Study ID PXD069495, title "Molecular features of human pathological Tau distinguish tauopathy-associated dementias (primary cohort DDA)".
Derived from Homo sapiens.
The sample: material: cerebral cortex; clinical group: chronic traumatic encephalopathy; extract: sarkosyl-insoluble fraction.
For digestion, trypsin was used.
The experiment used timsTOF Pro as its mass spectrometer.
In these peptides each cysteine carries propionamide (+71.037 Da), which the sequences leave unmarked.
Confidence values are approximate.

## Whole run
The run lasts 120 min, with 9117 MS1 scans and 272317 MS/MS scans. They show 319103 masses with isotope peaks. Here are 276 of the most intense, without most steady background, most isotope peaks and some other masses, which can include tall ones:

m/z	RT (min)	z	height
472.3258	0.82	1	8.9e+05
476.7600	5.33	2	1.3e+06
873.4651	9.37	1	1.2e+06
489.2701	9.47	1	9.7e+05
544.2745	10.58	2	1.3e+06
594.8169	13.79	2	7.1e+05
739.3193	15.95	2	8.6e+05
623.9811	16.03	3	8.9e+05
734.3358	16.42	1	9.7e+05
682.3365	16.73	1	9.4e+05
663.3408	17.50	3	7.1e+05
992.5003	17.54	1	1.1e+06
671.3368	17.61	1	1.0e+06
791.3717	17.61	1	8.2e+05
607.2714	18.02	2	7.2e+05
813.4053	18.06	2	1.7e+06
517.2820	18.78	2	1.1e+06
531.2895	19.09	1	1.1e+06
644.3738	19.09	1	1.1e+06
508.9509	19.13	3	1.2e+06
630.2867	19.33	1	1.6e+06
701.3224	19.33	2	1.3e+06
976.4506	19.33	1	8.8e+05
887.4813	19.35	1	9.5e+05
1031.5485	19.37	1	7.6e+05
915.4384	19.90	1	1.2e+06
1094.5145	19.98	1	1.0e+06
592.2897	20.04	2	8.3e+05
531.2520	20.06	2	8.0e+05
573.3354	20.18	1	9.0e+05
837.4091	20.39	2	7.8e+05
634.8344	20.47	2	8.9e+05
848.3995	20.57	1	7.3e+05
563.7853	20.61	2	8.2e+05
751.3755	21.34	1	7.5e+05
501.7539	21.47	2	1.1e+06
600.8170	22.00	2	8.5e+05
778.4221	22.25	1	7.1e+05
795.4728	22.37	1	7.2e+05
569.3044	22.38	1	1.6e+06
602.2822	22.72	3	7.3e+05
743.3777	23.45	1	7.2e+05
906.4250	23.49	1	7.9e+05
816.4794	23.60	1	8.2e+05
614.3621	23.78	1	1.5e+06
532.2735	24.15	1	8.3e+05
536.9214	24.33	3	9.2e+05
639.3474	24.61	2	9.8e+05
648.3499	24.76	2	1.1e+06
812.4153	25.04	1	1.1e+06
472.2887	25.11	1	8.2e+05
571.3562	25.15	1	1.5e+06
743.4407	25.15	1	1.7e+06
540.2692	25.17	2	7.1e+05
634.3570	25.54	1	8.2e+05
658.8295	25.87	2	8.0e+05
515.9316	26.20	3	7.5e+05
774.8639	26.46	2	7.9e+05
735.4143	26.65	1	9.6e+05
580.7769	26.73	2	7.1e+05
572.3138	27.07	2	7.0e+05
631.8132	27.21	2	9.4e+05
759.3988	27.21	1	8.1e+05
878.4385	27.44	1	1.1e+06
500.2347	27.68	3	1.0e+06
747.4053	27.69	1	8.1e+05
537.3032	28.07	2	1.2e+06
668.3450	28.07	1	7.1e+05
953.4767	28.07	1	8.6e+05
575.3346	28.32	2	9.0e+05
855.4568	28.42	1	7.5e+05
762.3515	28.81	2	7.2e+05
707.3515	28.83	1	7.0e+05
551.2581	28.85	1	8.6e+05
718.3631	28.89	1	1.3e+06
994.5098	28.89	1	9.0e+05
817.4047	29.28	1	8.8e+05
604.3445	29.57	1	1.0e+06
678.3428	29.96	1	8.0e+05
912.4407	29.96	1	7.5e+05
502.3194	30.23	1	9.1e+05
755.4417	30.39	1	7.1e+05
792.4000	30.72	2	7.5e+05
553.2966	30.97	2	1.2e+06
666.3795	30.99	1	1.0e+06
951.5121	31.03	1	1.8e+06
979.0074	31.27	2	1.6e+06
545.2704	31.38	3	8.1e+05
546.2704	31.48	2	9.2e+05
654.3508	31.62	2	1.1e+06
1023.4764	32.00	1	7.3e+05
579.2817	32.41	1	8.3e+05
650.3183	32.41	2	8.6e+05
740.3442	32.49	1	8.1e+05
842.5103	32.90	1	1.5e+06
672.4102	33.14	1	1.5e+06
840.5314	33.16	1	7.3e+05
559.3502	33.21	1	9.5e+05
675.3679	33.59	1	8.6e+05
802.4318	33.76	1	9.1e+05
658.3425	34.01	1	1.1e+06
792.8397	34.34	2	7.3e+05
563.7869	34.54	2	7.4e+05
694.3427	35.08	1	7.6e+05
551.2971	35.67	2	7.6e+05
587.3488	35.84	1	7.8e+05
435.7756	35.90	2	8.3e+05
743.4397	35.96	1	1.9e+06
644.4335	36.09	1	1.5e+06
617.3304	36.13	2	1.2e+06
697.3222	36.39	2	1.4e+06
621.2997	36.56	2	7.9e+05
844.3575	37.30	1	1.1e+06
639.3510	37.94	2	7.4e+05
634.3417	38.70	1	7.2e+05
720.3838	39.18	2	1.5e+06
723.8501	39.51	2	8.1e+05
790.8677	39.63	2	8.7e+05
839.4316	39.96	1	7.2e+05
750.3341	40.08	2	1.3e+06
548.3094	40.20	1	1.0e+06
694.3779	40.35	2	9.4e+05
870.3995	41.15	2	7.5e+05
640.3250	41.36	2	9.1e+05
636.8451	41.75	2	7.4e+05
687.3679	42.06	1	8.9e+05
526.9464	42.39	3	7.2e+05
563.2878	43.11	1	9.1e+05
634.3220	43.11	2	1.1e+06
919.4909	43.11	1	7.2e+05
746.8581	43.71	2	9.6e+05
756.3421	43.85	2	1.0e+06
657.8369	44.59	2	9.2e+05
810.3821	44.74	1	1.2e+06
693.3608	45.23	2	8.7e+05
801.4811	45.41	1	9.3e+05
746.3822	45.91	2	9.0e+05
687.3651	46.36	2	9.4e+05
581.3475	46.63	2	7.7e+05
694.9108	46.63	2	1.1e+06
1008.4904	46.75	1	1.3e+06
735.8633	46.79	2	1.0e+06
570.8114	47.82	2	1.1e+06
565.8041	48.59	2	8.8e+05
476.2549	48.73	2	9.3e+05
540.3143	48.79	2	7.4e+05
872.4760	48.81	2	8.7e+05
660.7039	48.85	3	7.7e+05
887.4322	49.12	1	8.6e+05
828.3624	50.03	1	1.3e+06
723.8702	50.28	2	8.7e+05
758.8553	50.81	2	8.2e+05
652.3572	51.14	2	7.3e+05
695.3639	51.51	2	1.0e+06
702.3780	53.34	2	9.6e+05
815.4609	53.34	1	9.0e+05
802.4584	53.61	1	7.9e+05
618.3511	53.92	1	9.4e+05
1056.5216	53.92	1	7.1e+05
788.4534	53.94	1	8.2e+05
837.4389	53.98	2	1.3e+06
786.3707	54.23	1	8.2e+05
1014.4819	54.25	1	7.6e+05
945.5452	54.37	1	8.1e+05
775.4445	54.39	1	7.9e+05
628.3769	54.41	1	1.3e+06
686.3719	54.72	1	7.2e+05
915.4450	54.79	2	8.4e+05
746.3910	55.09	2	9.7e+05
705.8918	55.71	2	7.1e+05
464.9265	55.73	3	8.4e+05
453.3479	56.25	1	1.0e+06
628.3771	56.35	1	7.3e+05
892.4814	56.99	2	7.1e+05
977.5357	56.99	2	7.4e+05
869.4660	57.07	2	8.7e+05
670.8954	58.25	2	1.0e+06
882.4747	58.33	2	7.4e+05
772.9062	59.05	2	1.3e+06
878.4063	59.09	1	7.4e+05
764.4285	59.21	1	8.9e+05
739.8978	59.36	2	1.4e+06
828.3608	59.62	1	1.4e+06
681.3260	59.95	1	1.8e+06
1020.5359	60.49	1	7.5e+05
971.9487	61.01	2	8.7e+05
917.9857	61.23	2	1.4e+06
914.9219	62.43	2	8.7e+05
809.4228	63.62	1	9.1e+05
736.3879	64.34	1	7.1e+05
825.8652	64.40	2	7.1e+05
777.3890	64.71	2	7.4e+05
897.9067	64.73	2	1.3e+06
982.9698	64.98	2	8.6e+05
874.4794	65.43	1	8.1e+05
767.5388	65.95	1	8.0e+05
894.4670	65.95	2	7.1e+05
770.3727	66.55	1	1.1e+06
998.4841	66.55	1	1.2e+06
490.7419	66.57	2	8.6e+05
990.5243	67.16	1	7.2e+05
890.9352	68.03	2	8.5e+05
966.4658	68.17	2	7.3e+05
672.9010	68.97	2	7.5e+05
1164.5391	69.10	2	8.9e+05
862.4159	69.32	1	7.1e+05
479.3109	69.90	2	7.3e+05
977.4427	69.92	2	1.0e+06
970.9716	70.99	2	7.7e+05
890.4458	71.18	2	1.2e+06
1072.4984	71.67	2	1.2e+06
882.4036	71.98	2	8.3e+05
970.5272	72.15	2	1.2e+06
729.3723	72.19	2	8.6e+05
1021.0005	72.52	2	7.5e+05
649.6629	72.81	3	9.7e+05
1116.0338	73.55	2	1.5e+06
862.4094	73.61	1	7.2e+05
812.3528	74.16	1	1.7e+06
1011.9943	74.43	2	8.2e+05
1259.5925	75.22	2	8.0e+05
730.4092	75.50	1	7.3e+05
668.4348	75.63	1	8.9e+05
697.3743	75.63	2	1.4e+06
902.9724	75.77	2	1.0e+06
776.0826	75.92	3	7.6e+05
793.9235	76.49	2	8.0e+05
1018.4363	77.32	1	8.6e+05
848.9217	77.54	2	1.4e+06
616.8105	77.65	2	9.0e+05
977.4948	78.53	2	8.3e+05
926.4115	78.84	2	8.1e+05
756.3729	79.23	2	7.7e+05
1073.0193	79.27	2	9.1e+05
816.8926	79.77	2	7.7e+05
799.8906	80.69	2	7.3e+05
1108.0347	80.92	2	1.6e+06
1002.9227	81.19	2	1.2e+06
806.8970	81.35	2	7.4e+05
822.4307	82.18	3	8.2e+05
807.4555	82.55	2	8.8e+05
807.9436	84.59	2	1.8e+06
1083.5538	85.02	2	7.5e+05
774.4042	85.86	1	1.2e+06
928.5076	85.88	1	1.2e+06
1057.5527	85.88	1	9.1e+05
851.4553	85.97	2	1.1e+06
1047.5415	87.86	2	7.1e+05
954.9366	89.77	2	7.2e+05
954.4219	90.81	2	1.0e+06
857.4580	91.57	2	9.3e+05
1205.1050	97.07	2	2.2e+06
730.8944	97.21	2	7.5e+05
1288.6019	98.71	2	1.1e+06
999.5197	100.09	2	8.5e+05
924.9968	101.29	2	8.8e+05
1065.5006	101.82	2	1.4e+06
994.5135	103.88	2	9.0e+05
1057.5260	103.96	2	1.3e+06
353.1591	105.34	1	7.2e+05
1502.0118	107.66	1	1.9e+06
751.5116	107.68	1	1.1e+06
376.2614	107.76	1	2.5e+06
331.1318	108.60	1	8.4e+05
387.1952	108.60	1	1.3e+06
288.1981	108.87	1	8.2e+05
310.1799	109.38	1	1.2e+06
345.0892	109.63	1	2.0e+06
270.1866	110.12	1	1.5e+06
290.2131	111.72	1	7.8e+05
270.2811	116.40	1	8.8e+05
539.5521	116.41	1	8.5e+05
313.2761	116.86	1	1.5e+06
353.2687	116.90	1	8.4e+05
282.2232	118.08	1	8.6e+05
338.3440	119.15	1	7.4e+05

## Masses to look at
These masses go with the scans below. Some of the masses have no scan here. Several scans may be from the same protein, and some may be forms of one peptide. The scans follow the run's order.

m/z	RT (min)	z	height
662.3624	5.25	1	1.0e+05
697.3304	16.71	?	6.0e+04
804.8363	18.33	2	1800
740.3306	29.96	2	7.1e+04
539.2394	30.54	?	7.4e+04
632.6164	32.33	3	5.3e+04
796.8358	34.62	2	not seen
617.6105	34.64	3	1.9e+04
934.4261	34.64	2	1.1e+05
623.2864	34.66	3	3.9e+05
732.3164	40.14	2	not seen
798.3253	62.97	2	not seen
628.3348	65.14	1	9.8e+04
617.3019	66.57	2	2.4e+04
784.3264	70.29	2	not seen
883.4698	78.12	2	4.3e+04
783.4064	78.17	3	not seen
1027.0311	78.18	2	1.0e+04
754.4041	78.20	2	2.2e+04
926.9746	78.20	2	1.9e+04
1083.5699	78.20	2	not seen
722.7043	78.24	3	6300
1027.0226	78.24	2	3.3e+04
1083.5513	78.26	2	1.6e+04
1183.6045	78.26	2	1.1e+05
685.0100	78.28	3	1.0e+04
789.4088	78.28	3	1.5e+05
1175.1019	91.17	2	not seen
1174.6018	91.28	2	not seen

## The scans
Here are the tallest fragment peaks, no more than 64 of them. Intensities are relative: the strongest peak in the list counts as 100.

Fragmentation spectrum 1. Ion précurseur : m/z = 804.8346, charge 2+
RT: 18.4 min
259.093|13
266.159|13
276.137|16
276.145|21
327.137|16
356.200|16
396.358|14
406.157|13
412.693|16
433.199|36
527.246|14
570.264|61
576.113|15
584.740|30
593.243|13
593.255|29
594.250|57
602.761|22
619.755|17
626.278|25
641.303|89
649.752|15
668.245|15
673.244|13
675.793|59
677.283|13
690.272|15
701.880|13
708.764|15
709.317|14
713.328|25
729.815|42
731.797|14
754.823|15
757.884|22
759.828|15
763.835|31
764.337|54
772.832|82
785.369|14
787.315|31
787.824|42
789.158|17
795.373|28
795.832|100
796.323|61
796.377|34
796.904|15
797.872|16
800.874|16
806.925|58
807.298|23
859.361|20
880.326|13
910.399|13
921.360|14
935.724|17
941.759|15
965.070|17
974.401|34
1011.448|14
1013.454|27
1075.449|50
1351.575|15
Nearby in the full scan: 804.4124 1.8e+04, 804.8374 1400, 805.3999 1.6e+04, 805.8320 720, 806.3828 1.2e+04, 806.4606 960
Fragment matches: b2 = 259.09 | b3 = 406.16 | y3 = 433.20 | y4 = 570.26 | y10-18(2+) = 593.26 | y5 = 641.30 | y11(2+) = 675.79 | b12-18(2+) = 708.76 | y12-17(2+) = 731.80 | prec-64(2+) = 772.83 | y7-64 = 795.37 | prec-18(2+) = 795.83 | prec-17(2+) = 796.32 | y7 = 859.36 | y8-64 = 910.40 | y8 = 974.40 | y9-64 = 1011.45 | y9 = 1075.45
Call: EEFQTDM[Oxidation]AAHEER [99%]

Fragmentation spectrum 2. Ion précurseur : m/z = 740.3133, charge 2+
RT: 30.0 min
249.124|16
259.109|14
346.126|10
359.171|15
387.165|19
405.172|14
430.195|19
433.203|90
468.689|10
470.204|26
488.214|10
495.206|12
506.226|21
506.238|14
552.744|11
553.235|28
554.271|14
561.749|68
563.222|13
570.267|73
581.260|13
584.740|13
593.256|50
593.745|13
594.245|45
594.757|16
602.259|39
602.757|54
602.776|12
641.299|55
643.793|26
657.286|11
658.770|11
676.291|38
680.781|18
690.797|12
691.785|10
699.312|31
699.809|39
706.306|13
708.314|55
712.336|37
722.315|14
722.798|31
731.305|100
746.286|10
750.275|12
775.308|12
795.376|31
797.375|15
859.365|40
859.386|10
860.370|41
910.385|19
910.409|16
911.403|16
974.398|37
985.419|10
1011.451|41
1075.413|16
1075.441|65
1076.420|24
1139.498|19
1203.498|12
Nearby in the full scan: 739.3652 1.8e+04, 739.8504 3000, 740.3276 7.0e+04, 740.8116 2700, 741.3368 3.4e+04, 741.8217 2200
Compared with scan 1, the neutral mass is about 129.04 Da lighter. Recurring here: scan 1's y3, y4, y5, y7, y8 and y9.
Fragment matches: a2 = 249.12 | b2-18 = 259.11 | b3-18 = 387.17 | b3 = 405.17 | y7(2+) = 430.20 | y3 = 433.20 | b4-18 = 488.21 | b4 = 506.23 | y4-17 = 553.24 | y4 = 570.27 | y10-18(2+) = 593.26 | y10-17(2+) = 593.75 | y10(2+) = 602.26 | y10(2+)+i = 602.76 | y5 = 641.30 | prec-64(2+) = 708.31 | y6 = 712.34 | prec-18(2+) = 731.31 | b6-18 = 750.28 | y7-64 = 795.38 | y7 = 859.37 | y7+i = 860.37 | y8 = 974.40 | y9-64 = 1011.45 | y9 = 1075.44 | y10-64 = 1139.50 | y10 = 1203.50
Call: EFQTDM[Oxidation]AAHEER [99%]

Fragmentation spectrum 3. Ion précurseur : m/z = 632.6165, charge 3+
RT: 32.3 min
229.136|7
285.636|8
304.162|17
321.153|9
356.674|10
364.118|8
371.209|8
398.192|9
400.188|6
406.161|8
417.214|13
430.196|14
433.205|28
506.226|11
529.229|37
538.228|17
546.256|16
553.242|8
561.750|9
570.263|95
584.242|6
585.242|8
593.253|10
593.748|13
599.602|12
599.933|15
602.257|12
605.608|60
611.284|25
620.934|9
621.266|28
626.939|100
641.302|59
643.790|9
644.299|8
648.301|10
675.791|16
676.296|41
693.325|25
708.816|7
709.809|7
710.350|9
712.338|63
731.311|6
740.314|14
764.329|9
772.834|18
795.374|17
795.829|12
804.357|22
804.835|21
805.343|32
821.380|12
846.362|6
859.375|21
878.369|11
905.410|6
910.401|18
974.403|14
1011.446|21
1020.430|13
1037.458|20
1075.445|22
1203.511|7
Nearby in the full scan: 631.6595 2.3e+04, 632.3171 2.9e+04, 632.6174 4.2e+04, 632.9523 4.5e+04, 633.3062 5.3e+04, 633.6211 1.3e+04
Fragment matches: y4(2+) = 285.64 | b2 = 304.16 | y5(2+) = 321.15 | y6(2+) = 356.67 | internal FEE = 406.16 | b3 = 433.21 | internal EFQT = 506.23 | y4-17 = 553.24 | y4 = 570.26 | b9-17(2+) = 584.24 | prec-17(3+) = 626.94 | y5 = 641.30 | y6 = 712.34
Call: K[Formyl]FEEFQTDMAAHEER [15%]; alternatively [Formyl]-KFEEFQTDMAAHEER [5%]; alternatively KFEEFQT[Formyl]DMAAHEER [5%]; alternatively another sequence or form [75%]

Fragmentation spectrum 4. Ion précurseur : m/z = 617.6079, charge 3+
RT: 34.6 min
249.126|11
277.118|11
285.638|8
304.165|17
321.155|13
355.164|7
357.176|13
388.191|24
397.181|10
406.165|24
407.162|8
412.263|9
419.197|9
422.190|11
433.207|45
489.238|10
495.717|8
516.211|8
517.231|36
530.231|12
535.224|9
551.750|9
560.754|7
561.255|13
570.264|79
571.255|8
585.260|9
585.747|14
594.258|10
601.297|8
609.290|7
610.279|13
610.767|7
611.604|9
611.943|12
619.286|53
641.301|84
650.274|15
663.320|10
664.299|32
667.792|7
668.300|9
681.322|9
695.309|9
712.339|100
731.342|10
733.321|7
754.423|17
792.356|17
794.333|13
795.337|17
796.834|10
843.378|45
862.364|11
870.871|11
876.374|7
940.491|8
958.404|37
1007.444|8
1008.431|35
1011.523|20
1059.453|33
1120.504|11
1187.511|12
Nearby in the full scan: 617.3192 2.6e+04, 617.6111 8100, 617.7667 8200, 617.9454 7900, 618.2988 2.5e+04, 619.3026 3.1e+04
Fragment matches: none made
Call: not identified

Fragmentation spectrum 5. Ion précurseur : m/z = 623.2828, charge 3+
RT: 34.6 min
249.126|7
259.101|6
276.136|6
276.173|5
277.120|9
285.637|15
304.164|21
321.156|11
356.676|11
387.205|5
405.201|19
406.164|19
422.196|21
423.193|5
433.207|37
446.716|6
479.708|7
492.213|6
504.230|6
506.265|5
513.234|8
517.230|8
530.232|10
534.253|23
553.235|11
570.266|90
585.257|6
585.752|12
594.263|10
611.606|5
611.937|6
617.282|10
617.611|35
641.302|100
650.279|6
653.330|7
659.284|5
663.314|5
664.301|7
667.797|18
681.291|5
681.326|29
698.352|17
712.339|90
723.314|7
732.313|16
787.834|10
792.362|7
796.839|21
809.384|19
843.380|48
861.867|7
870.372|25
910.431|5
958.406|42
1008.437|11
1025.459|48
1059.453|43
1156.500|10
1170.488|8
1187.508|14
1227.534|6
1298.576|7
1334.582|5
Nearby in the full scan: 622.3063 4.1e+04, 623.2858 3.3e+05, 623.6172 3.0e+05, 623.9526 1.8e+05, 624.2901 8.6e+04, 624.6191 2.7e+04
Against scan 1, the neutral mass is about 259.17 Da heavier. The peaks in common include scan 1's y3, y4 and y5.
Fragment matches: internal FQ = 276.14 | b2 = 276.17 | y4-17(2+) = 277.12 | y4(2+) = 285.64 | y2 = 304.16 | y5(2+) = 321.16 | y6(2+) = 356.68 | b3-18 = 387.21 | b6(2+) = 405.20 | internal FEE = 406.16 | y7(2+) = 422.20 | y3 = 433.21 | b7-18(2+) = 446.72 | y8(2+) = 479.71 | internal FQTD = 492.21 | b8-18(2+) = 504.23 | a4 = 506.27 | b8(2+) = 513.23 | b4-17 = 517.23 | y9(2+) = 530.23 | b4 = 534.25 | y4-17 = 553.24 | y4 = 570.27 | y10-18(2+) = 585.26 | y10-17(2+) = 585.75 | y10(2+) = 594.26 | prec-18(3+) = 617.28 | prec-17(3+) = 617.61 | y5 = 641.30 | a5 = 653.33 | y11-17(2+) = 659.28 | b5-18 = 663.31 | b5-17 = 664.30 | y11(2+) = 667.80 | b5 = 681.33 | y6 = 712.34 | y12-18(2+) = 723.31 | y12(2+) = 732.31 | y13-18(2+) = 787.83 | b6-17 = 792.36 | y13(2+) = 796.84 | b6 = 809.38 | y7 = 843.38 | y14-17(2+) = 861.87 | y14(2+) = 870.37 | b7 = 910.43 | y8 = 958.41 | b8-17 = 1008.44 | b8 = 1025.46 | y9 = 1059.45 | b9 = 1156.50 | y10-17 = 1170.49 | y10 = 1187.51 | b10 = 1227.53 | b11 = 1298.58 | y11 = 1334.58
Call: KFEEFQTDMAAHEER [99%]

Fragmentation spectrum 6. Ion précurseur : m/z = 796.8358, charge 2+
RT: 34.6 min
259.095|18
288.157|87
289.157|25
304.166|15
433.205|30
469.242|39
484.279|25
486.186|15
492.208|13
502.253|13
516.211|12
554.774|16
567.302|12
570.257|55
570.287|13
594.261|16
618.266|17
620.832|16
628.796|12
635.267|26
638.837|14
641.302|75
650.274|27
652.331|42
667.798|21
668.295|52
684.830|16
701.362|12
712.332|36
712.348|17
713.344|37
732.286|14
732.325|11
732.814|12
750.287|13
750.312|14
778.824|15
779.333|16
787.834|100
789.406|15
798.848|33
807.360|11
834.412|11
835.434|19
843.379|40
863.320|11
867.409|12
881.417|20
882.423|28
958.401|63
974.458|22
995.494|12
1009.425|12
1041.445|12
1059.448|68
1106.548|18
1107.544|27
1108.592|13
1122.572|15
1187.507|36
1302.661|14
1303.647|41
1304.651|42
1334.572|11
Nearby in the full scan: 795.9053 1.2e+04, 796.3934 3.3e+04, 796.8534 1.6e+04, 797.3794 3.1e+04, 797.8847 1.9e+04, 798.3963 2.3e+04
Compared with scan 1, this peptide measures about 16.00 Da lighter. The peaks in common include that scan's b2, y3, y4 and y5. Shifted by that mass, divided by the ion's charge: that scan's y7 to 843.38, y8 to 958.40, y9 to 1059.45, y11(2+) to 667.80.
Fragment matches: b2 = 259.10 | y2 = 304.17 | y3 = 433.21 | internal FQTD = 492.21 | b4-18 = 516.21 | y4 = 570.26 | y10(2+) = 594.26 | b5 = 635.27 | y5 = 641.30 | y11(2+) = 667.80 | y6 = 712.33 | b6-18 = 732.29 | y12(2+) = 732.33 | b6 = 750.29 | prec-18(2+) = 787.83 | y7 = 843.38 | b7-18 = 863.32 | y8 = 958.40 | y9-18 = 1041.45 | y9 = 1059.45 | y10 = 1187.51 | y11 = 1334.57
Call: EEFQTDMAAHEER [99%]

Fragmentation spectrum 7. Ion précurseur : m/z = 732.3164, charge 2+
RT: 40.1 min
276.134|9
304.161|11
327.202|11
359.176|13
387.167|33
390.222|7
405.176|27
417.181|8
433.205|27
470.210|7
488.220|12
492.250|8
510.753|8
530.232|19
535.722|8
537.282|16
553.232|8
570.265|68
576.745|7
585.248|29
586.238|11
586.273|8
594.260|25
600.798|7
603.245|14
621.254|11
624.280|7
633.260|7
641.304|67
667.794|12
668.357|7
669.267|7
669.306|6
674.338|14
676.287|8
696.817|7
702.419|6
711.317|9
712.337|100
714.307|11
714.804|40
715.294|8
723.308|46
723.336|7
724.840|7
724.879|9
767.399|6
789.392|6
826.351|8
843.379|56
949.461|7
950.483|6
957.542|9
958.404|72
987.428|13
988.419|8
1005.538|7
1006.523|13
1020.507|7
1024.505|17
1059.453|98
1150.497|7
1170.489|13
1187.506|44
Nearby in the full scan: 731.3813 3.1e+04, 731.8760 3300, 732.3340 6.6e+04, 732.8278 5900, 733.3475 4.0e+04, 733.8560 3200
Compared with scan 2, this peptide measures about 15.99 Da lighter. The peaks in common include that scan's b3, y3, y4, y5 and y6. Shifted by that mass, divided by the ion's charge: that scan's y7 to 843.38, y8 to 958.40, y9 to 1059.45, y10 to 1187.51, y10(2+) to 594.26.
Fragment matches: internal FQ = 276.13 | y2 = 304.16 | b3-18 = 387.17 | b3 = 405.18 | y3 = 433.21 | b4-18 = 488.22 | y9(2+) = 530.23 | y4-17 = 553.23 | y4 = 570.27 | y10-18(2+) = 585.25 | y10(2+) = 594.26 | b5-18 = 603.25 | b5 = 621.25 | y5-17 = 624.28 | y5 = 641.30 | y11(2+) = 667.79 | y6 = 712.34 | prec-18(2+) = 723.31 | y7-17 = 826.35 | y7 = 843.38 | y8 = 958.40 | y9 = 1059.45 | y10-17 = 1170.49 | y10 = 1187.51
Call: EFQTDMAAHEER [99%]

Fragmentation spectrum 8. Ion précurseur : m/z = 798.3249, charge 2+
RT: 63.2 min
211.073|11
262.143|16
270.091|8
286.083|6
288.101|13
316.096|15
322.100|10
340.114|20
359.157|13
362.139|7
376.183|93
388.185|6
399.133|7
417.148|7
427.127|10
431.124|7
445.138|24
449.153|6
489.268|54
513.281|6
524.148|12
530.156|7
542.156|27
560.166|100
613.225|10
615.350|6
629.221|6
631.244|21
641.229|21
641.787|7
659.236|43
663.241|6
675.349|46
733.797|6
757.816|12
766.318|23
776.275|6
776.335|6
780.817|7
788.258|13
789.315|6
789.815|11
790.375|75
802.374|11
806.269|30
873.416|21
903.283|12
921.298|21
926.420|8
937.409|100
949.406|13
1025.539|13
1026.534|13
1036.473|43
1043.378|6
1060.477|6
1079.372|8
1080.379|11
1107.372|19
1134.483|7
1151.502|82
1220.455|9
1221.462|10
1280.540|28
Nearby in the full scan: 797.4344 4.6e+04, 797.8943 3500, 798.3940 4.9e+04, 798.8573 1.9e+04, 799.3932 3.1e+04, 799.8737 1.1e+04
Fragment matches: none made
Call: unassigned

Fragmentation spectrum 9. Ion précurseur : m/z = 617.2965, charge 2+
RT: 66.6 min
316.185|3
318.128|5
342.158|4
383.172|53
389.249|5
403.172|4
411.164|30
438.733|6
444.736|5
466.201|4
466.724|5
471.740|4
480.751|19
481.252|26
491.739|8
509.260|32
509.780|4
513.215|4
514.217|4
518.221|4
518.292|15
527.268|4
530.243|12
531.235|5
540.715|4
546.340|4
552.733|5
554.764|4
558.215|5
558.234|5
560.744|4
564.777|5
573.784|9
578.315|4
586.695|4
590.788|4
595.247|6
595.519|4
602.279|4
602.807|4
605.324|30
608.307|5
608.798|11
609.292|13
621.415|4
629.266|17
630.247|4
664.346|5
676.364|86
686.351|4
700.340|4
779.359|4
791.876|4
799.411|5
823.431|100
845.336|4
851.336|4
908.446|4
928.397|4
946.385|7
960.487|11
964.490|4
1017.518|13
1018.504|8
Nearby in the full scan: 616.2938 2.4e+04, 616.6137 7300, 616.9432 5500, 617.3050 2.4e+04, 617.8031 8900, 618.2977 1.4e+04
Fragment matches: internal SET = 318.13 | internal GHF = 342.16 | y3 = 389.25 | b4 = 411.16 | y8-18(2+) = 471.74 | y8(2+) = 480.75 | y9(2+) = 509.26 | y4 = 518.29 | b10(2+) = 530.24 | b5 = 558.23 | y10-18(2+) = 564.78 | y10(2+) = 573.78 | y5 = 605.32 | b6 = 629.27 | y6 = 676.36 | y7 = 823.43 | b8 = 845.34 | b9-18 = 928.40 | b9 = 946.39 | y8 = 960.49 | y9 = 1017.52
Call: SEGHFASETIR [99%]

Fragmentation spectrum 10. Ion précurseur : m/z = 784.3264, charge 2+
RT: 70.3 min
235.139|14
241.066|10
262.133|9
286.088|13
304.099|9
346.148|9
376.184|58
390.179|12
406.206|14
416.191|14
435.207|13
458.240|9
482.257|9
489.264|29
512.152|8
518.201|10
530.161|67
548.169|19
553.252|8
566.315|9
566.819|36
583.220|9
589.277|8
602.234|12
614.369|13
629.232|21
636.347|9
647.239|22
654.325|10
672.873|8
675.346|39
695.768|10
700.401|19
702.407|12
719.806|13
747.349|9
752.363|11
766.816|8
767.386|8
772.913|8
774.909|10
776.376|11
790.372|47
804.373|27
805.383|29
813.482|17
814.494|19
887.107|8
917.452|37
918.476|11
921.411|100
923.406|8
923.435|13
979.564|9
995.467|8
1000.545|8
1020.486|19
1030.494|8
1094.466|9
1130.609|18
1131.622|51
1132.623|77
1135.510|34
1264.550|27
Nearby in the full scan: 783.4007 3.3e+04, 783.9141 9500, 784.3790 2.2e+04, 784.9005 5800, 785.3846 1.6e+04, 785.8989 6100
Fragment matches: b2-18 = 286.09 | b2 = 304.10 | y3 = 376.18 | y4 = 489.26 | b4-18 = 530.16 | b4 = 548.17 | b5-18 = 629.23 | b5 = 647.24 | y5 = 675.35 | y11(2+) = 719.81 | y6 = 790.37 | y7 = 921.41 | y8 = 1020.49 | y9 = 1135.51 | y10 = 1264.55
Call: ECEDVMDWINDK [99%]

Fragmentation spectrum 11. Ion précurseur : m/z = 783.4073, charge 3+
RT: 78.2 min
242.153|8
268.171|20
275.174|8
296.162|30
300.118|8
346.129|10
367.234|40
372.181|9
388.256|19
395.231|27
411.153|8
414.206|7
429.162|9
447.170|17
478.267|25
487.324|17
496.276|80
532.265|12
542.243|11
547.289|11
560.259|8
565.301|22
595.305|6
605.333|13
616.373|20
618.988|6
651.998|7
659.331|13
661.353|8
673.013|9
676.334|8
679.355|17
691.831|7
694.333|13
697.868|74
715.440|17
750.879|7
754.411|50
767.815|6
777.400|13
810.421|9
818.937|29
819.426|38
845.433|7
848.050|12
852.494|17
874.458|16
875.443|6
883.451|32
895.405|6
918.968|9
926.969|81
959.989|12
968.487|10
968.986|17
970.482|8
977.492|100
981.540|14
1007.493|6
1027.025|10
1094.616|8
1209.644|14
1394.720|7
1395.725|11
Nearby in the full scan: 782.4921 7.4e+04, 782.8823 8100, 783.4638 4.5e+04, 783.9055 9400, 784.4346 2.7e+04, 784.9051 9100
Fragment matches: a3 = 268.17 | y2 = 275.17 | b3 = 296.16 | a4 = 367.23 | y3 = 388.26 | b4 = 395.23 | internal TSEE = 447.17 | b5-18 = 478.27 | y4 = 487.32 | b5 = 496.28 | b6-18 = 565.30 | y10(2+) = 605.33 | y5 = 616.37 | b7-18 = 694.33 | y12(2+) = 697.87 | y6 = 715.44 | y13(2+) = 754.41 | prec-18(3+) = 777.40 | y14-17(2+) = 810.42 | y14(2+) = 818.94 | y7 = 852.49 | y15-18(2+) = 874.46 | y15(2+) = 883.45 | y16(2+) = 926.97 | y17-18(2+) = 968.49 | y17-17(2+) = 968.99 | y17(2+) = 977.49 | y8 = 981.54 | y18(2+) = 1027.03 | y9 = 1094.62 | y10 = 1209.64 | y12 = 1394.72 | y12+i = 1395.73
Call: [Glu->pyro-Glu]-EAIVTSEELGQDLEHVEVLQK [75%]; alternatively another sequence or form [25%]

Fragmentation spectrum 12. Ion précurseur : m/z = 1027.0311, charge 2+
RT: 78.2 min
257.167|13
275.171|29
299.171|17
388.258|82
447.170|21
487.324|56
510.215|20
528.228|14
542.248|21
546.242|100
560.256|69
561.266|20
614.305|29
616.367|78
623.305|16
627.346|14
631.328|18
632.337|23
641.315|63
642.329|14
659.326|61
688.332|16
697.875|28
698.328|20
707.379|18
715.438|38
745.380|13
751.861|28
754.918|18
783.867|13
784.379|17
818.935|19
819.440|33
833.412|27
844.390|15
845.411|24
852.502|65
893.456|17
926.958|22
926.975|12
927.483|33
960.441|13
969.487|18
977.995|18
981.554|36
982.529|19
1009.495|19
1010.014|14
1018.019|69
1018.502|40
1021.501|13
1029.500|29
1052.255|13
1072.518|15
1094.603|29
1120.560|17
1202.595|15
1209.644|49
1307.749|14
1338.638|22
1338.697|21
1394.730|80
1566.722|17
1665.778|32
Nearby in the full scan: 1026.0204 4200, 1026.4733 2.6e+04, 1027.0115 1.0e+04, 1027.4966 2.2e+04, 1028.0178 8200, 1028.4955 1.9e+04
Fragment matches: y2 = 275.17 | internal LGQ = 299.17 | y3 = 388.26 | internal TSEE = 447.17 | y4 = 487.32 | b5-18 = 528.23 | b5 = 546.24 | y5 = 616.37 | a6 = 631.33 | b6-18 = 641.32 | b6 = 659.33 | y12(2+) = 697.88 | b7-18 = 698.33 | y6 = 715.44 | b14(2+) = 783.87 | y14(2+) = 818.94 | y14(2+)+i = 819.44 | b15(2+) = 833.41 | b8 = 844.39 | y7 = 852.50 | y16(2+) = 926.98 | y8 = 981.55 | prec-18(2+) = 1018.02 | prec-17(2+) = 1018.50 | b10 = 1072.52 | y9 = 1094.60 | y10 = 1209.64 | b12 = 1338.64 | y12 = 1394.73 | b14 = 1566.72 | b15 = 1665.78
Call: VTSEELGQDLEHVEVLQK [99%]

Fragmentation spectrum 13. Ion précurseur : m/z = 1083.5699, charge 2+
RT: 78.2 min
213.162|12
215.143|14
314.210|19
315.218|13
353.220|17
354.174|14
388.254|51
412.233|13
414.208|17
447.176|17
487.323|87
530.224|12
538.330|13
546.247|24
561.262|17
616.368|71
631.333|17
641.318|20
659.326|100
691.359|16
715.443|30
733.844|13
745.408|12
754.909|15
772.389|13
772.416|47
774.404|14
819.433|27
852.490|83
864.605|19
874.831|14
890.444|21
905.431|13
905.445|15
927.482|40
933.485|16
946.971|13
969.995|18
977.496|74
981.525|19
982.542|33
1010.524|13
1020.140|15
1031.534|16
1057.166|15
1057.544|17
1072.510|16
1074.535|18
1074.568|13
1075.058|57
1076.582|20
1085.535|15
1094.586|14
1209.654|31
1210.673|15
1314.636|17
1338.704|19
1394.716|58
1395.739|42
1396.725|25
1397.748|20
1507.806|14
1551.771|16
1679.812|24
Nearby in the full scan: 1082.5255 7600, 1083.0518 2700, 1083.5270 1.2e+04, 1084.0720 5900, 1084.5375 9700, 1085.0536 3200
Relative to scan 12, the neutral mass is about 113.08 Da heavier. The peaks in common include scan 12's y3, y4, y5, y6, y7, y10 and y12. Shifted by that mass: scan 12's b5 to 659.33 (b6 here), b6 to 772.42 (b7 here), b14 to 1679.81 (b15 here).
Fragment matches: b2 = 213.16 | b3 = 314.21 | y3 = 388.25 | internal TSEE = 447.18 | y4 = 487.32 | y5 = 616.37 | a6 = 631.33 | b6-18 = 641.32 | b6 = 659.33 | y6 = 715.44 | y13-18(2+) = 745.41 | b7 = 772.42 | y7 = 852.49 | y17(2+) = 977.50 | y8 = 981.53 | b18(2+) = 1010.52 | b10 = 1072.51 | prec-18(2+) = 1074.57 | prec-17(2+) = 1075.06 | y10 = 1209.65 | b12 = 1314.64 | y12 = 1394.72 | y13 = 1507.81 | b15 = 1679.81
Call: IVTSEELGQDLEHVEVLQK [99%]

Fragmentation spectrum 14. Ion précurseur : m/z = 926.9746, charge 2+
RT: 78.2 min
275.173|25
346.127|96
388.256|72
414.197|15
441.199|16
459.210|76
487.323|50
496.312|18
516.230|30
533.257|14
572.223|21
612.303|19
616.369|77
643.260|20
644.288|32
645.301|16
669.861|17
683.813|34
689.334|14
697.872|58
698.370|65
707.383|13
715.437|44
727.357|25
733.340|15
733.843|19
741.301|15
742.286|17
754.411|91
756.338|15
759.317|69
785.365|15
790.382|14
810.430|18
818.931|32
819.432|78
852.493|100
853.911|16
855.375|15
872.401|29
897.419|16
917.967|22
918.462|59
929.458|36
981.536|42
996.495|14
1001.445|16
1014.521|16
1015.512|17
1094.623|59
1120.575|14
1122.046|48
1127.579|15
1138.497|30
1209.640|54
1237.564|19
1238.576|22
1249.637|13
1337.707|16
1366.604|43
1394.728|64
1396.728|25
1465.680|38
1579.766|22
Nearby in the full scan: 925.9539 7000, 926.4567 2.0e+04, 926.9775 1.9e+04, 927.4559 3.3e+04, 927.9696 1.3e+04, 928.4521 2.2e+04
Against scan 12, this peptide measures about 200.11 Da lighter. Recurring here: that scan's y6, y7, y8, y9, y10, y12, y12(2+) and y14(2+). Shifted by that mass: scan 12's b5 to 346.13 (b3 here), b6 to 459.21 (b4 here), b8 to 644.29 (b6 here), b10 to 872.40 (b8 here), b14 to 1366.60 (b12 here).
Fragment matches: y2 = 275.17 | b3 = 346.13 | y3 = 388.26 | internal LGQD = 414.20 | b4-18 = 441.20 | b4 = 459.21 | y4 = 487.32 | b5 = 516.23 | y5 = 616.37 | b6 = 644.29 | b12(2+) = 683.81 | y12(2+) = 697.87 | y12(2+)+i = 698.37 | y6 = 715.44 | b13(2+) = 733.34 | b13(2+)+i = 733.84 | b7-18 = 741.30 | b7-17 = 742.29 | y13(2+) = 754.41 | b7 = 759.32 | y14(2+) = 818.93 | y7 = 852.49 | b15(2+) = 853.91 | b8-17 = 855.38 | b8 = 872.40 | prec-18(2+) = 917.97 | prec-17(2+) = 918.46 | y8 = 981.54 | b9 = 1001.45 | y9 = 1094.62 | b10 = 1138.50 | y10 = 1209.64 | b11 = 1237.56 | b11+i = 1238.58 | y11 = 1337.71 | b12 = 1366.60 | y12 = 1394.73 | b13 = 1465.68
Call: SEELGQDLEHVEVLQK [99%]

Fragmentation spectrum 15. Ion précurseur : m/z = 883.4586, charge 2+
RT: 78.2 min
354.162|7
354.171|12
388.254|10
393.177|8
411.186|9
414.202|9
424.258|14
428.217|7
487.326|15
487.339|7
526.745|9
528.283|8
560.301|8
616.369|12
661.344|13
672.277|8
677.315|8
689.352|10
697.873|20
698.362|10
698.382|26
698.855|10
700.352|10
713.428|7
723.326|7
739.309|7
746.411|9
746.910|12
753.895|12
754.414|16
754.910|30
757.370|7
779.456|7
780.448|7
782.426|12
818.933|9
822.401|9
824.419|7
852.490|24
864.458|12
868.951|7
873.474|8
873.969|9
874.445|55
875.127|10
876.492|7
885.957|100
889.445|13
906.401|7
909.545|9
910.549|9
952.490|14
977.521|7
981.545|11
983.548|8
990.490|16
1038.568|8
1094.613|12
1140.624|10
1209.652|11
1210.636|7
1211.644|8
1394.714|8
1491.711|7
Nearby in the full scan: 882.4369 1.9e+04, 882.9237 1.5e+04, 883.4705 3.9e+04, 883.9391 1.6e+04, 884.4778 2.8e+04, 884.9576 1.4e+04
Compared with scan 14, this peptide measures about 87.03 Da lighter. The peaks in common include that scan's y7, y8, y9, y10, y12, y12(2+), y13(2+) and y14(2+). Moved by the same mass: scan 14's b7 to 672.28 (b6 here).
Fragment matches: b3-18 = 354.16 | y3 = 388.25 | b4-18 = 411.19 | internal LGQD = 414.20 | internal ELGQ = 428.22 | y4 = 487.33 | y5 = 616.37 | b6 = 672.28 | y12-17(2+) = 689.35 | y12(2+) = 697.87 | y13(2+) = 754.41 | y13(2+)+i = 754.91 | y14(2+) = 818.93 | y7 = 852.49 | prec-18(2+) = 874.45 | y8 = 981.55 | y9 = 1094.61 | y10 = 1209.65 | y12 = 1394.71 | b13 = 1491.71
Call: EELGQDLEHVEVLQK [99%]

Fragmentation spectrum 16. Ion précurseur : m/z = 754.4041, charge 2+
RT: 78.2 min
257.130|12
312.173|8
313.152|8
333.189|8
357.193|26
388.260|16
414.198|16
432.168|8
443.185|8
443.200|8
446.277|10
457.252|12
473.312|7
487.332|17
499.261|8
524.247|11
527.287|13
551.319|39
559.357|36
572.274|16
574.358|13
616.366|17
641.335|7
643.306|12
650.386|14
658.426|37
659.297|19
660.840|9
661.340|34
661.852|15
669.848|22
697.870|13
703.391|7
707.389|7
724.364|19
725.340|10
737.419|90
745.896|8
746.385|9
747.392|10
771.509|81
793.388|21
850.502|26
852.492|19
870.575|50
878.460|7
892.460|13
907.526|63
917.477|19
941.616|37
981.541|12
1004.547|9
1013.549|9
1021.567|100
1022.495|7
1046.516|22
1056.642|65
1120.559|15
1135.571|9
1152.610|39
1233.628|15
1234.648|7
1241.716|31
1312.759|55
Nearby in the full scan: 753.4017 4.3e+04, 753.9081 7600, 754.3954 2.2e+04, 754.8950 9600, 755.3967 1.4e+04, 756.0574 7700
Against scan 15, this peptide measures about 258.11 Da lighter. Shared peaks include scan 15's y3, y4, y5, y7, y8 and y12(2+). Moved by the same mass: scan 15's b13 to 1233.63 (b11 here).
Fragment matches: y3 = 388.26 | b4 = 414.20 | y4 = 487.33 | b5 = 527.29 | y5 = 616.37 | y11-17(2+) = 660.84 | y12(2+) = 697.87 | prec-17(2+) = 745.90 | b7 = 793.39 | y7 = 852.49 | b8 = 892.46 | y8 = 981.54 | b10 = 1120.56 | b11 = 1233.63
Call: LGQDLEHVEVLQK [90%]

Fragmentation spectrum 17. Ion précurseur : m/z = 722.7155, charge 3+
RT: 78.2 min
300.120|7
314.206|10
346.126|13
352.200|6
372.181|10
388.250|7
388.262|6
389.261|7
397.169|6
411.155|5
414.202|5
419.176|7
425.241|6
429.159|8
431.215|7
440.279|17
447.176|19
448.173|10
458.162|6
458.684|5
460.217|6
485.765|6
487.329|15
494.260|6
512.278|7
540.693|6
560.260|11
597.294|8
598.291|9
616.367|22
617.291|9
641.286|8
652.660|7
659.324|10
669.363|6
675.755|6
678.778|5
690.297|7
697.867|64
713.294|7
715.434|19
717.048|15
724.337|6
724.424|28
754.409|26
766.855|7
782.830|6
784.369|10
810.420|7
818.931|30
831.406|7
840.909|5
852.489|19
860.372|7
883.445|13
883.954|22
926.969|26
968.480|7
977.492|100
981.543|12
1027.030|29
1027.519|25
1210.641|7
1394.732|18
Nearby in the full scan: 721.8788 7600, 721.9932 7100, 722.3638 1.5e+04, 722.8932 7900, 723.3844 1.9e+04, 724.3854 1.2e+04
Same neutral mass as scan 13, at another charge and at about the same time. Shared peaks include that scan's y3, y4, y5, y6, y7, y8, y12 and y17(2+).
Fragment matches: b3 = 314.21 | internal SEE = 346.13 | y3 = 388.25 | internal LGQD = 414.20 | internal TSEE = 447.18 | y4 = 487.33 | b5-18 = 512.28 | y5 = 616.37 | b6 = 659.32 | y11(2+) = 669.36 | y12(2+) = 697.87 | y6 = 715.43 | prec-17(3+) = 717.05 | y13(2+) = 754.41 | y14-17(2+) = 810.42 | y14(2+) = 818.93 | b15-18(2+) = 831.41 | y7 = 852.49 | y15(2+) = 883.45 | y15(2+)+i = 883.95 | y16(2+) = 926.97 | y17-18(2+) = 968.48 | y17(2+) = 977.49 | y8 = 981.54 | y18(2+) = 1027.03 | y12 = 1394.73
Call: IVTSEELGQDLEHVEVLQK [99%]

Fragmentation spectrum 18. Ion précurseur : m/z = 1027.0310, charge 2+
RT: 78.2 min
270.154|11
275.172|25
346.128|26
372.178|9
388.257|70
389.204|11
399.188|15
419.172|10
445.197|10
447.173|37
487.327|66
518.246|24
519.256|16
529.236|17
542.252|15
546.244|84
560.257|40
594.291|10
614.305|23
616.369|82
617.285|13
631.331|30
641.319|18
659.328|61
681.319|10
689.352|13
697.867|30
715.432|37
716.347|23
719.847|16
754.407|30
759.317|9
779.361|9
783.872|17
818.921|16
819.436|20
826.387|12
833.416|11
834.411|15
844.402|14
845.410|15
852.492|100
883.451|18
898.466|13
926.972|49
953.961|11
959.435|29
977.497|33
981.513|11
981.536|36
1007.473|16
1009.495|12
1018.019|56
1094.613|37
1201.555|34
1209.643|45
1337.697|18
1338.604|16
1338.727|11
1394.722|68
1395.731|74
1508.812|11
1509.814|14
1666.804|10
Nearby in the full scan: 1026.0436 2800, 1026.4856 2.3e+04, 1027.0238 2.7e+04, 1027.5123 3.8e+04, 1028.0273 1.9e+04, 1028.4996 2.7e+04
Same precursor as scan 12 and at about the same time. Shared peaks include that scan's y7, y8, y9, y10, y12, y12(2+), y14(2+) and y16(2+).
Fragment matches: y2 = 275.17 | internal EEL = 372.18 | y3 = 388.26 | b4-18 = 399.19 | internal TSEE = 447.17 | y4 = 487.33 | a5 = 518.25 | b5 = 546.24 | y5 = 616.37 | a6 = 631.33 | b6-18 = 641.32 | b6 = 659.33 | y12-17(2+) = 689.35 | y12(2+) = 697.87 | y6 = 715.43 | b7 = 716.35 | y13(2+) = 754.41 | b14(2+) = 783.87 | y14(2+) = 818.92 | b8-18 = 826.39 | b15(2+) = 833.42 | b8 = 844.40 | b8+i = 845.41 | y7 = 852.49 | y15(2+) = 883.45 | y16(2+) = 926.97 | b17(2+) = 953.96 | b9 = 959.44 | y17(2+) = 977.50 | y8 = 981.54 | prec-18(2+) = 1018.02 | y9 = 1094.61 | b11 = 1201.56 | y10 = 1209.64 | y11 = 1337.70 | b12 = 1338.60 | y12 = 1394.72 | y12+i = 1395.73
Call: VTSEELGQDLEHVEVLQK [99%]

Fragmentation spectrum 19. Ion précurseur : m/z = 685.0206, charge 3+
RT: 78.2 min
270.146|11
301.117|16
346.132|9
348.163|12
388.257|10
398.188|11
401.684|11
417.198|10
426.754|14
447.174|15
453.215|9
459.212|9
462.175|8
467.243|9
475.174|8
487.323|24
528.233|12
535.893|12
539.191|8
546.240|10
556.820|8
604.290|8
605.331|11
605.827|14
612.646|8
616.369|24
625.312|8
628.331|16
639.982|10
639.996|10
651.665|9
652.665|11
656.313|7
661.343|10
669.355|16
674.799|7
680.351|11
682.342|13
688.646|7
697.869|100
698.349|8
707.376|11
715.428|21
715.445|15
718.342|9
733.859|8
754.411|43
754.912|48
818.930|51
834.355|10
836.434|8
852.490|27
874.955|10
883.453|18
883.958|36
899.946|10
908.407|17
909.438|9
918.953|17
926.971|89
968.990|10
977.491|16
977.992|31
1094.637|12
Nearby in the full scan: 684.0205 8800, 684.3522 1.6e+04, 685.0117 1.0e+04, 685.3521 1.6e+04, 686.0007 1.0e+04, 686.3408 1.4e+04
The same neutral mass as scan 18, in a different charge state and at about the same time. Shared peaks include scan 18's y7, y9, y12(2+), y13(2+), y14(2+), y15(2+), y16(2+) and y17(2+).
Fragment matches: b3-18 = 270.15 | internal GQD = 301.12 | y3 = 388.26 | b4 = 417.20 | y7(2+) = 426.75 | internal TSEE = 447.17 | internal SEEL = 459.21 | y4 = 487.32 | b5-18 = 528.23 | b5 = 546.24 | y10(2+) = 605.33 | y5 = 616.37 | y11(2+) = 669.36 | y12(2+) = 697.87 | b7-18 = 698.35 | y6 = 715.43 | y13(2+) = 754.41 | y13(2+)+i = 754.91 | y14(2+) = 818.93 | y7 = 852.49 | y15-17(2+) = 874.96 | y15(2+) = 883.45 | y15(2+)+i = 883.96 | y16(2+) = 926.97 | y17-17(2+) = 968.99 | y17(2+) = 977.49 | y17(2+)+i = 977.99 | y9 = 1094.64
Call: VTSEELGQDLEHVEVLQK [99%]

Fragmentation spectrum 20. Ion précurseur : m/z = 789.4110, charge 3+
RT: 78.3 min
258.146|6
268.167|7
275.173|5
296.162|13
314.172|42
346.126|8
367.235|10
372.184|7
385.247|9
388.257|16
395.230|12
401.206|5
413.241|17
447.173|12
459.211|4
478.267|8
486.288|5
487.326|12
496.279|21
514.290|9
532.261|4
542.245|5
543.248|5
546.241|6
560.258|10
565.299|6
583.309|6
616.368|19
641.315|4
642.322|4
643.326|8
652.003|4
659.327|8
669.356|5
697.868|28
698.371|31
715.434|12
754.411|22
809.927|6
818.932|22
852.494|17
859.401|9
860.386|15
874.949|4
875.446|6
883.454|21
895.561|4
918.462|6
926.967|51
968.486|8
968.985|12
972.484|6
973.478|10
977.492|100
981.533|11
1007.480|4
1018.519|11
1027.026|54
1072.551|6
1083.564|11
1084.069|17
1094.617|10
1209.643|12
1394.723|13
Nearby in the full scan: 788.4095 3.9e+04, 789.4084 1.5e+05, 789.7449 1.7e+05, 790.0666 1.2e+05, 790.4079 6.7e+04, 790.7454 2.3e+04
Against scan 13, the neutral mass is about 200.09 Da heavier. The peaks in common include that scan's y4, y5, y6, y7, y8, y10, y12 and y17(2+). Moved by the same mass: that scan's b2 to 413.24 (b4 here), b3 to 514.29 (b5 here), b6 to 859.40 (b8 here), b7 to 972.48 (b9 here).
Fragment matches: y2-17 = 258.15 | y2 = 275.17 | b3-18 = 296.16 | b3 = 314.17 | internal SEE = 346.13 | a4 = 385.25 | y3 = 388.26 | b4-18 = 395.23 | b4 = 413.24 | internal TSEE = 447.17 | internal SEEL = 459.21 | y4 = 487.33 | b5-18 = 496.28 | b5 = 514.29 | b6-18 = 583.31 | y5 = 616.37 | y11(2+) = 669.36 | y12(2+) = 697.87 | y12(2+)+i = 698.37 | y6 = 715.43 | y13(2+) = 754.41 | y14-18(2+) = 809.93 | y14(2+) = 818.93 | y7 = 852.49 | b8 = 859.40 | y15-17(2+) = 874.95 | y15-17(2+)+i = 875.45 | y15(2+) = 883.45 | y16-17(2+) = 918.46 | y16(2+) = 926.97 | y17-18(2+) = 968.49 | y17-17(2+) = 968.99 | b9 = 972.48 | y17(2+) = 977.49 | y8 = 981.53 | y18-17(2+) = 1018.52 | y18(2+) = 1027.03 | y19(2+) = 1083.56 | y19(2+)+i = 1084.07 | y9 = 1094.62 | y10 = 1209.64 | y12 = 1394.72
Call: EAIVTSEELGQDLEHVEVLQK [99%]

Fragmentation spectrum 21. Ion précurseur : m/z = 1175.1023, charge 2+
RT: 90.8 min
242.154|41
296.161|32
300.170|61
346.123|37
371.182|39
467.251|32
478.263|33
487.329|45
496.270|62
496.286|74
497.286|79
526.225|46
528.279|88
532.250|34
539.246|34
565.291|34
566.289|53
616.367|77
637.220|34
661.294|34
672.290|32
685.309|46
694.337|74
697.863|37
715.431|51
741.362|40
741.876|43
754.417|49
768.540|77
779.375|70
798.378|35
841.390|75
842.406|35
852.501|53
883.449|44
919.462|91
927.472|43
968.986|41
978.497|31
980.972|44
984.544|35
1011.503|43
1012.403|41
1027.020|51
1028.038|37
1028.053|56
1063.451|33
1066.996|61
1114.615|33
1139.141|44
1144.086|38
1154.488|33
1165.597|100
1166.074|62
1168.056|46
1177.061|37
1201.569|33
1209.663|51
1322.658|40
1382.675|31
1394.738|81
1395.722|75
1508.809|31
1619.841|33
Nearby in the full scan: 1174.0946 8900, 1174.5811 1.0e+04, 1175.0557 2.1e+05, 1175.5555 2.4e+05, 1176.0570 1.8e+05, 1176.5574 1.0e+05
Fragment matches: none made
Call: none found

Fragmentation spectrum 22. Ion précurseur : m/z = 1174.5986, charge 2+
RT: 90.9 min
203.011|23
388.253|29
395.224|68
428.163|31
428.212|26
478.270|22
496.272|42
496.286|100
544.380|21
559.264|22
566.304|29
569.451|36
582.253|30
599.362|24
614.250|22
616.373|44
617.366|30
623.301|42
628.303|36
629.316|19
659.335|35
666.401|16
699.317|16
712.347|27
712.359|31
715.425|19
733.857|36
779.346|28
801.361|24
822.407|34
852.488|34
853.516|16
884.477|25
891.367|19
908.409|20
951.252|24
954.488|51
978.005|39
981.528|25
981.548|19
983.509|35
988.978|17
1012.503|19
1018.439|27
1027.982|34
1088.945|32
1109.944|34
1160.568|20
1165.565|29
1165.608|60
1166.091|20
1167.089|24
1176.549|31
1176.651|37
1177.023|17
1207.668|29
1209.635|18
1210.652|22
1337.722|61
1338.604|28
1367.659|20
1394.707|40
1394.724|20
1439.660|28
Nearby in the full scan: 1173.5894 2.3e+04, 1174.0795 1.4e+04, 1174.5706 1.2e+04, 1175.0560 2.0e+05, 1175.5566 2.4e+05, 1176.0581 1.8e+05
Against scan 20, this peptide measures about 18.03 Da lighter. The peaks in common include that scan's y3, y5, y6, y7, y8, y10 and y12. Shifted by that mass: scan 20's b5 to 496.27.
Fragment matches: y3 = 388.25 | b4 = 395.22 | internal ELGQ = 428.21 | b5-18 = 478.27 | b5 = 496.27 | y5 = 616.37 | b7 = 712.35 | y6 = 715.43 | y7 = 852.49 | b9 = 954.49 | y8 = 981.53 | prec-18(2+) = 1165.61 | prec-17(2+) = 1166.09 | y10 = 1209.64 | y11 = 1337.72 | b13 = 1367.66 | y12 = 1394.72
Call: [Glu->pyro-Glu]-EAIVTSEELGQDLEHVEVLQK [75%]; alternatively another sequence or form [25%]

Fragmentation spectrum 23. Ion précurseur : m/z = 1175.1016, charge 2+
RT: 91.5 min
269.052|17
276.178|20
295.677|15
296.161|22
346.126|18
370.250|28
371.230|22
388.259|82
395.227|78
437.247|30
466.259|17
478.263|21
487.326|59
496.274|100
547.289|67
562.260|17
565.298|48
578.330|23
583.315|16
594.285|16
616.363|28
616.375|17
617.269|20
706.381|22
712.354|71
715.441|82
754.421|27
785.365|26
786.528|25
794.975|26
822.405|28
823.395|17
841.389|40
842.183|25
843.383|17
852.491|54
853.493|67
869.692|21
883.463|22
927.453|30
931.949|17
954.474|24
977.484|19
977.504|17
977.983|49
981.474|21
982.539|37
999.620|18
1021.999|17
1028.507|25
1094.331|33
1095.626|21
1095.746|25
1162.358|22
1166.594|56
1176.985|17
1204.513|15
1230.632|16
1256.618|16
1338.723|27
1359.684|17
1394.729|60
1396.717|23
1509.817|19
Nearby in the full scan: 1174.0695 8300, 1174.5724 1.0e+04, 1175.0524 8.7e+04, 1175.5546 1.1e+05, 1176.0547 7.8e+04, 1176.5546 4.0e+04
Fragment matches: none made
Call: no reliable match

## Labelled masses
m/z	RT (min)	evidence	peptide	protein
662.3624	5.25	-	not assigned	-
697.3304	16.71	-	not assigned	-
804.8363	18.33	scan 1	EEFQTDM[Oxidation]AAHEER	SPTAN1
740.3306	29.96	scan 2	EFQTDM[Oxidation]AAHEER	SPTAN1
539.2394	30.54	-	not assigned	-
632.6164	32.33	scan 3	K[Formyl]FEEFQTDMAAHEER (only a guess)	SPTAN1, if the peptide is right
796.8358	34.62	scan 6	EEFQTDMAAHEER	SPTAN1
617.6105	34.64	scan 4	not assigned	-
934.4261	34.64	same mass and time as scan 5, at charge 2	KFEEFQTDMAAHEER	SPTAN1
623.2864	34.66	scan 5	KFEEFQTDMAAHEER	SPTAN1
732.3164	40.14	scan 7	EFQTDMAAHEER	SPTAN1
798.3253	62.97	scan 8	not assigned	-
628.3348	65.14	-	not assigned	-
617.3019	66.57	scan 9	SEGHFASETIR	SPTAN1
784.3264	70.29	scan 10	ECEDVMDWINDK	SPTAN1
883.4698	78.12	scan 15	EELGQDLEHVEVLQK	SPTAN1
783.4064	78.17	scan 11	[Glu->pyro-Glu]-EAIVTSEELGQDLEHVEVLQK (uncertain)	SPTAN1, if the peptide is right
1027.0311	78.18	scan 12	VTSEELGQDLEHVEVLQK	SPTAN1
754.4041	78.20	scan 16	LGQDLEHVEVLQK	SPTAN1
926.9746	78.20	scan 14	SEELGQDLEHVEVLQK	SPTAN1
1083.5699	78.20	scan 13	IVTSEELGQDLEHVEVLQK	SPTAN1
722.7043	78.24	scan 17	IVTSEELGQDLEHVEVLQK	SPTAN1
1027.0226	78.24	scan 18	VTSEELGQDLEHVEVLQK	SPTAN1
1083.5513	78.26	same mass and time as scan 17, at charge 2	IVTSEELGQDLEHVEVLQK	SPTAN1
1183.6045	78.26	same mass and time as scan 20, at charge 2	EAIVTSEELGQDLEHVEVLQK	SPTAN1
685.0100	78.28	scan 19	VTSEELGQDLEHVEVLQK	SPTAN1
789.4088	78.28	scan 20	EAIVTSEELGQDLEHVEVLQK	SPTAN1
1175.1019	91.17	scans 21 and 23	not assigned	-
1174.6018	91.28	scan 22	[Glu->pyro-Glu]-EAIVTSEELGQDLEHVEVLQK (uncertain)	SPTAN1, if the peptide is right

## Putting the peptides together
- Scans 1, 2, 5, 6, 7, 9, 10, 12, 13, 14, 15, 16, 17, 18, 19 and 20: 11 peptides of Spectrin alpha chain, non-erythrocytic 1 (SPTAN1, Q13813). These scans cover residues 111-121 and 157-204 of its 2472 residues. Scans 3, 11 and 22 may belong here too.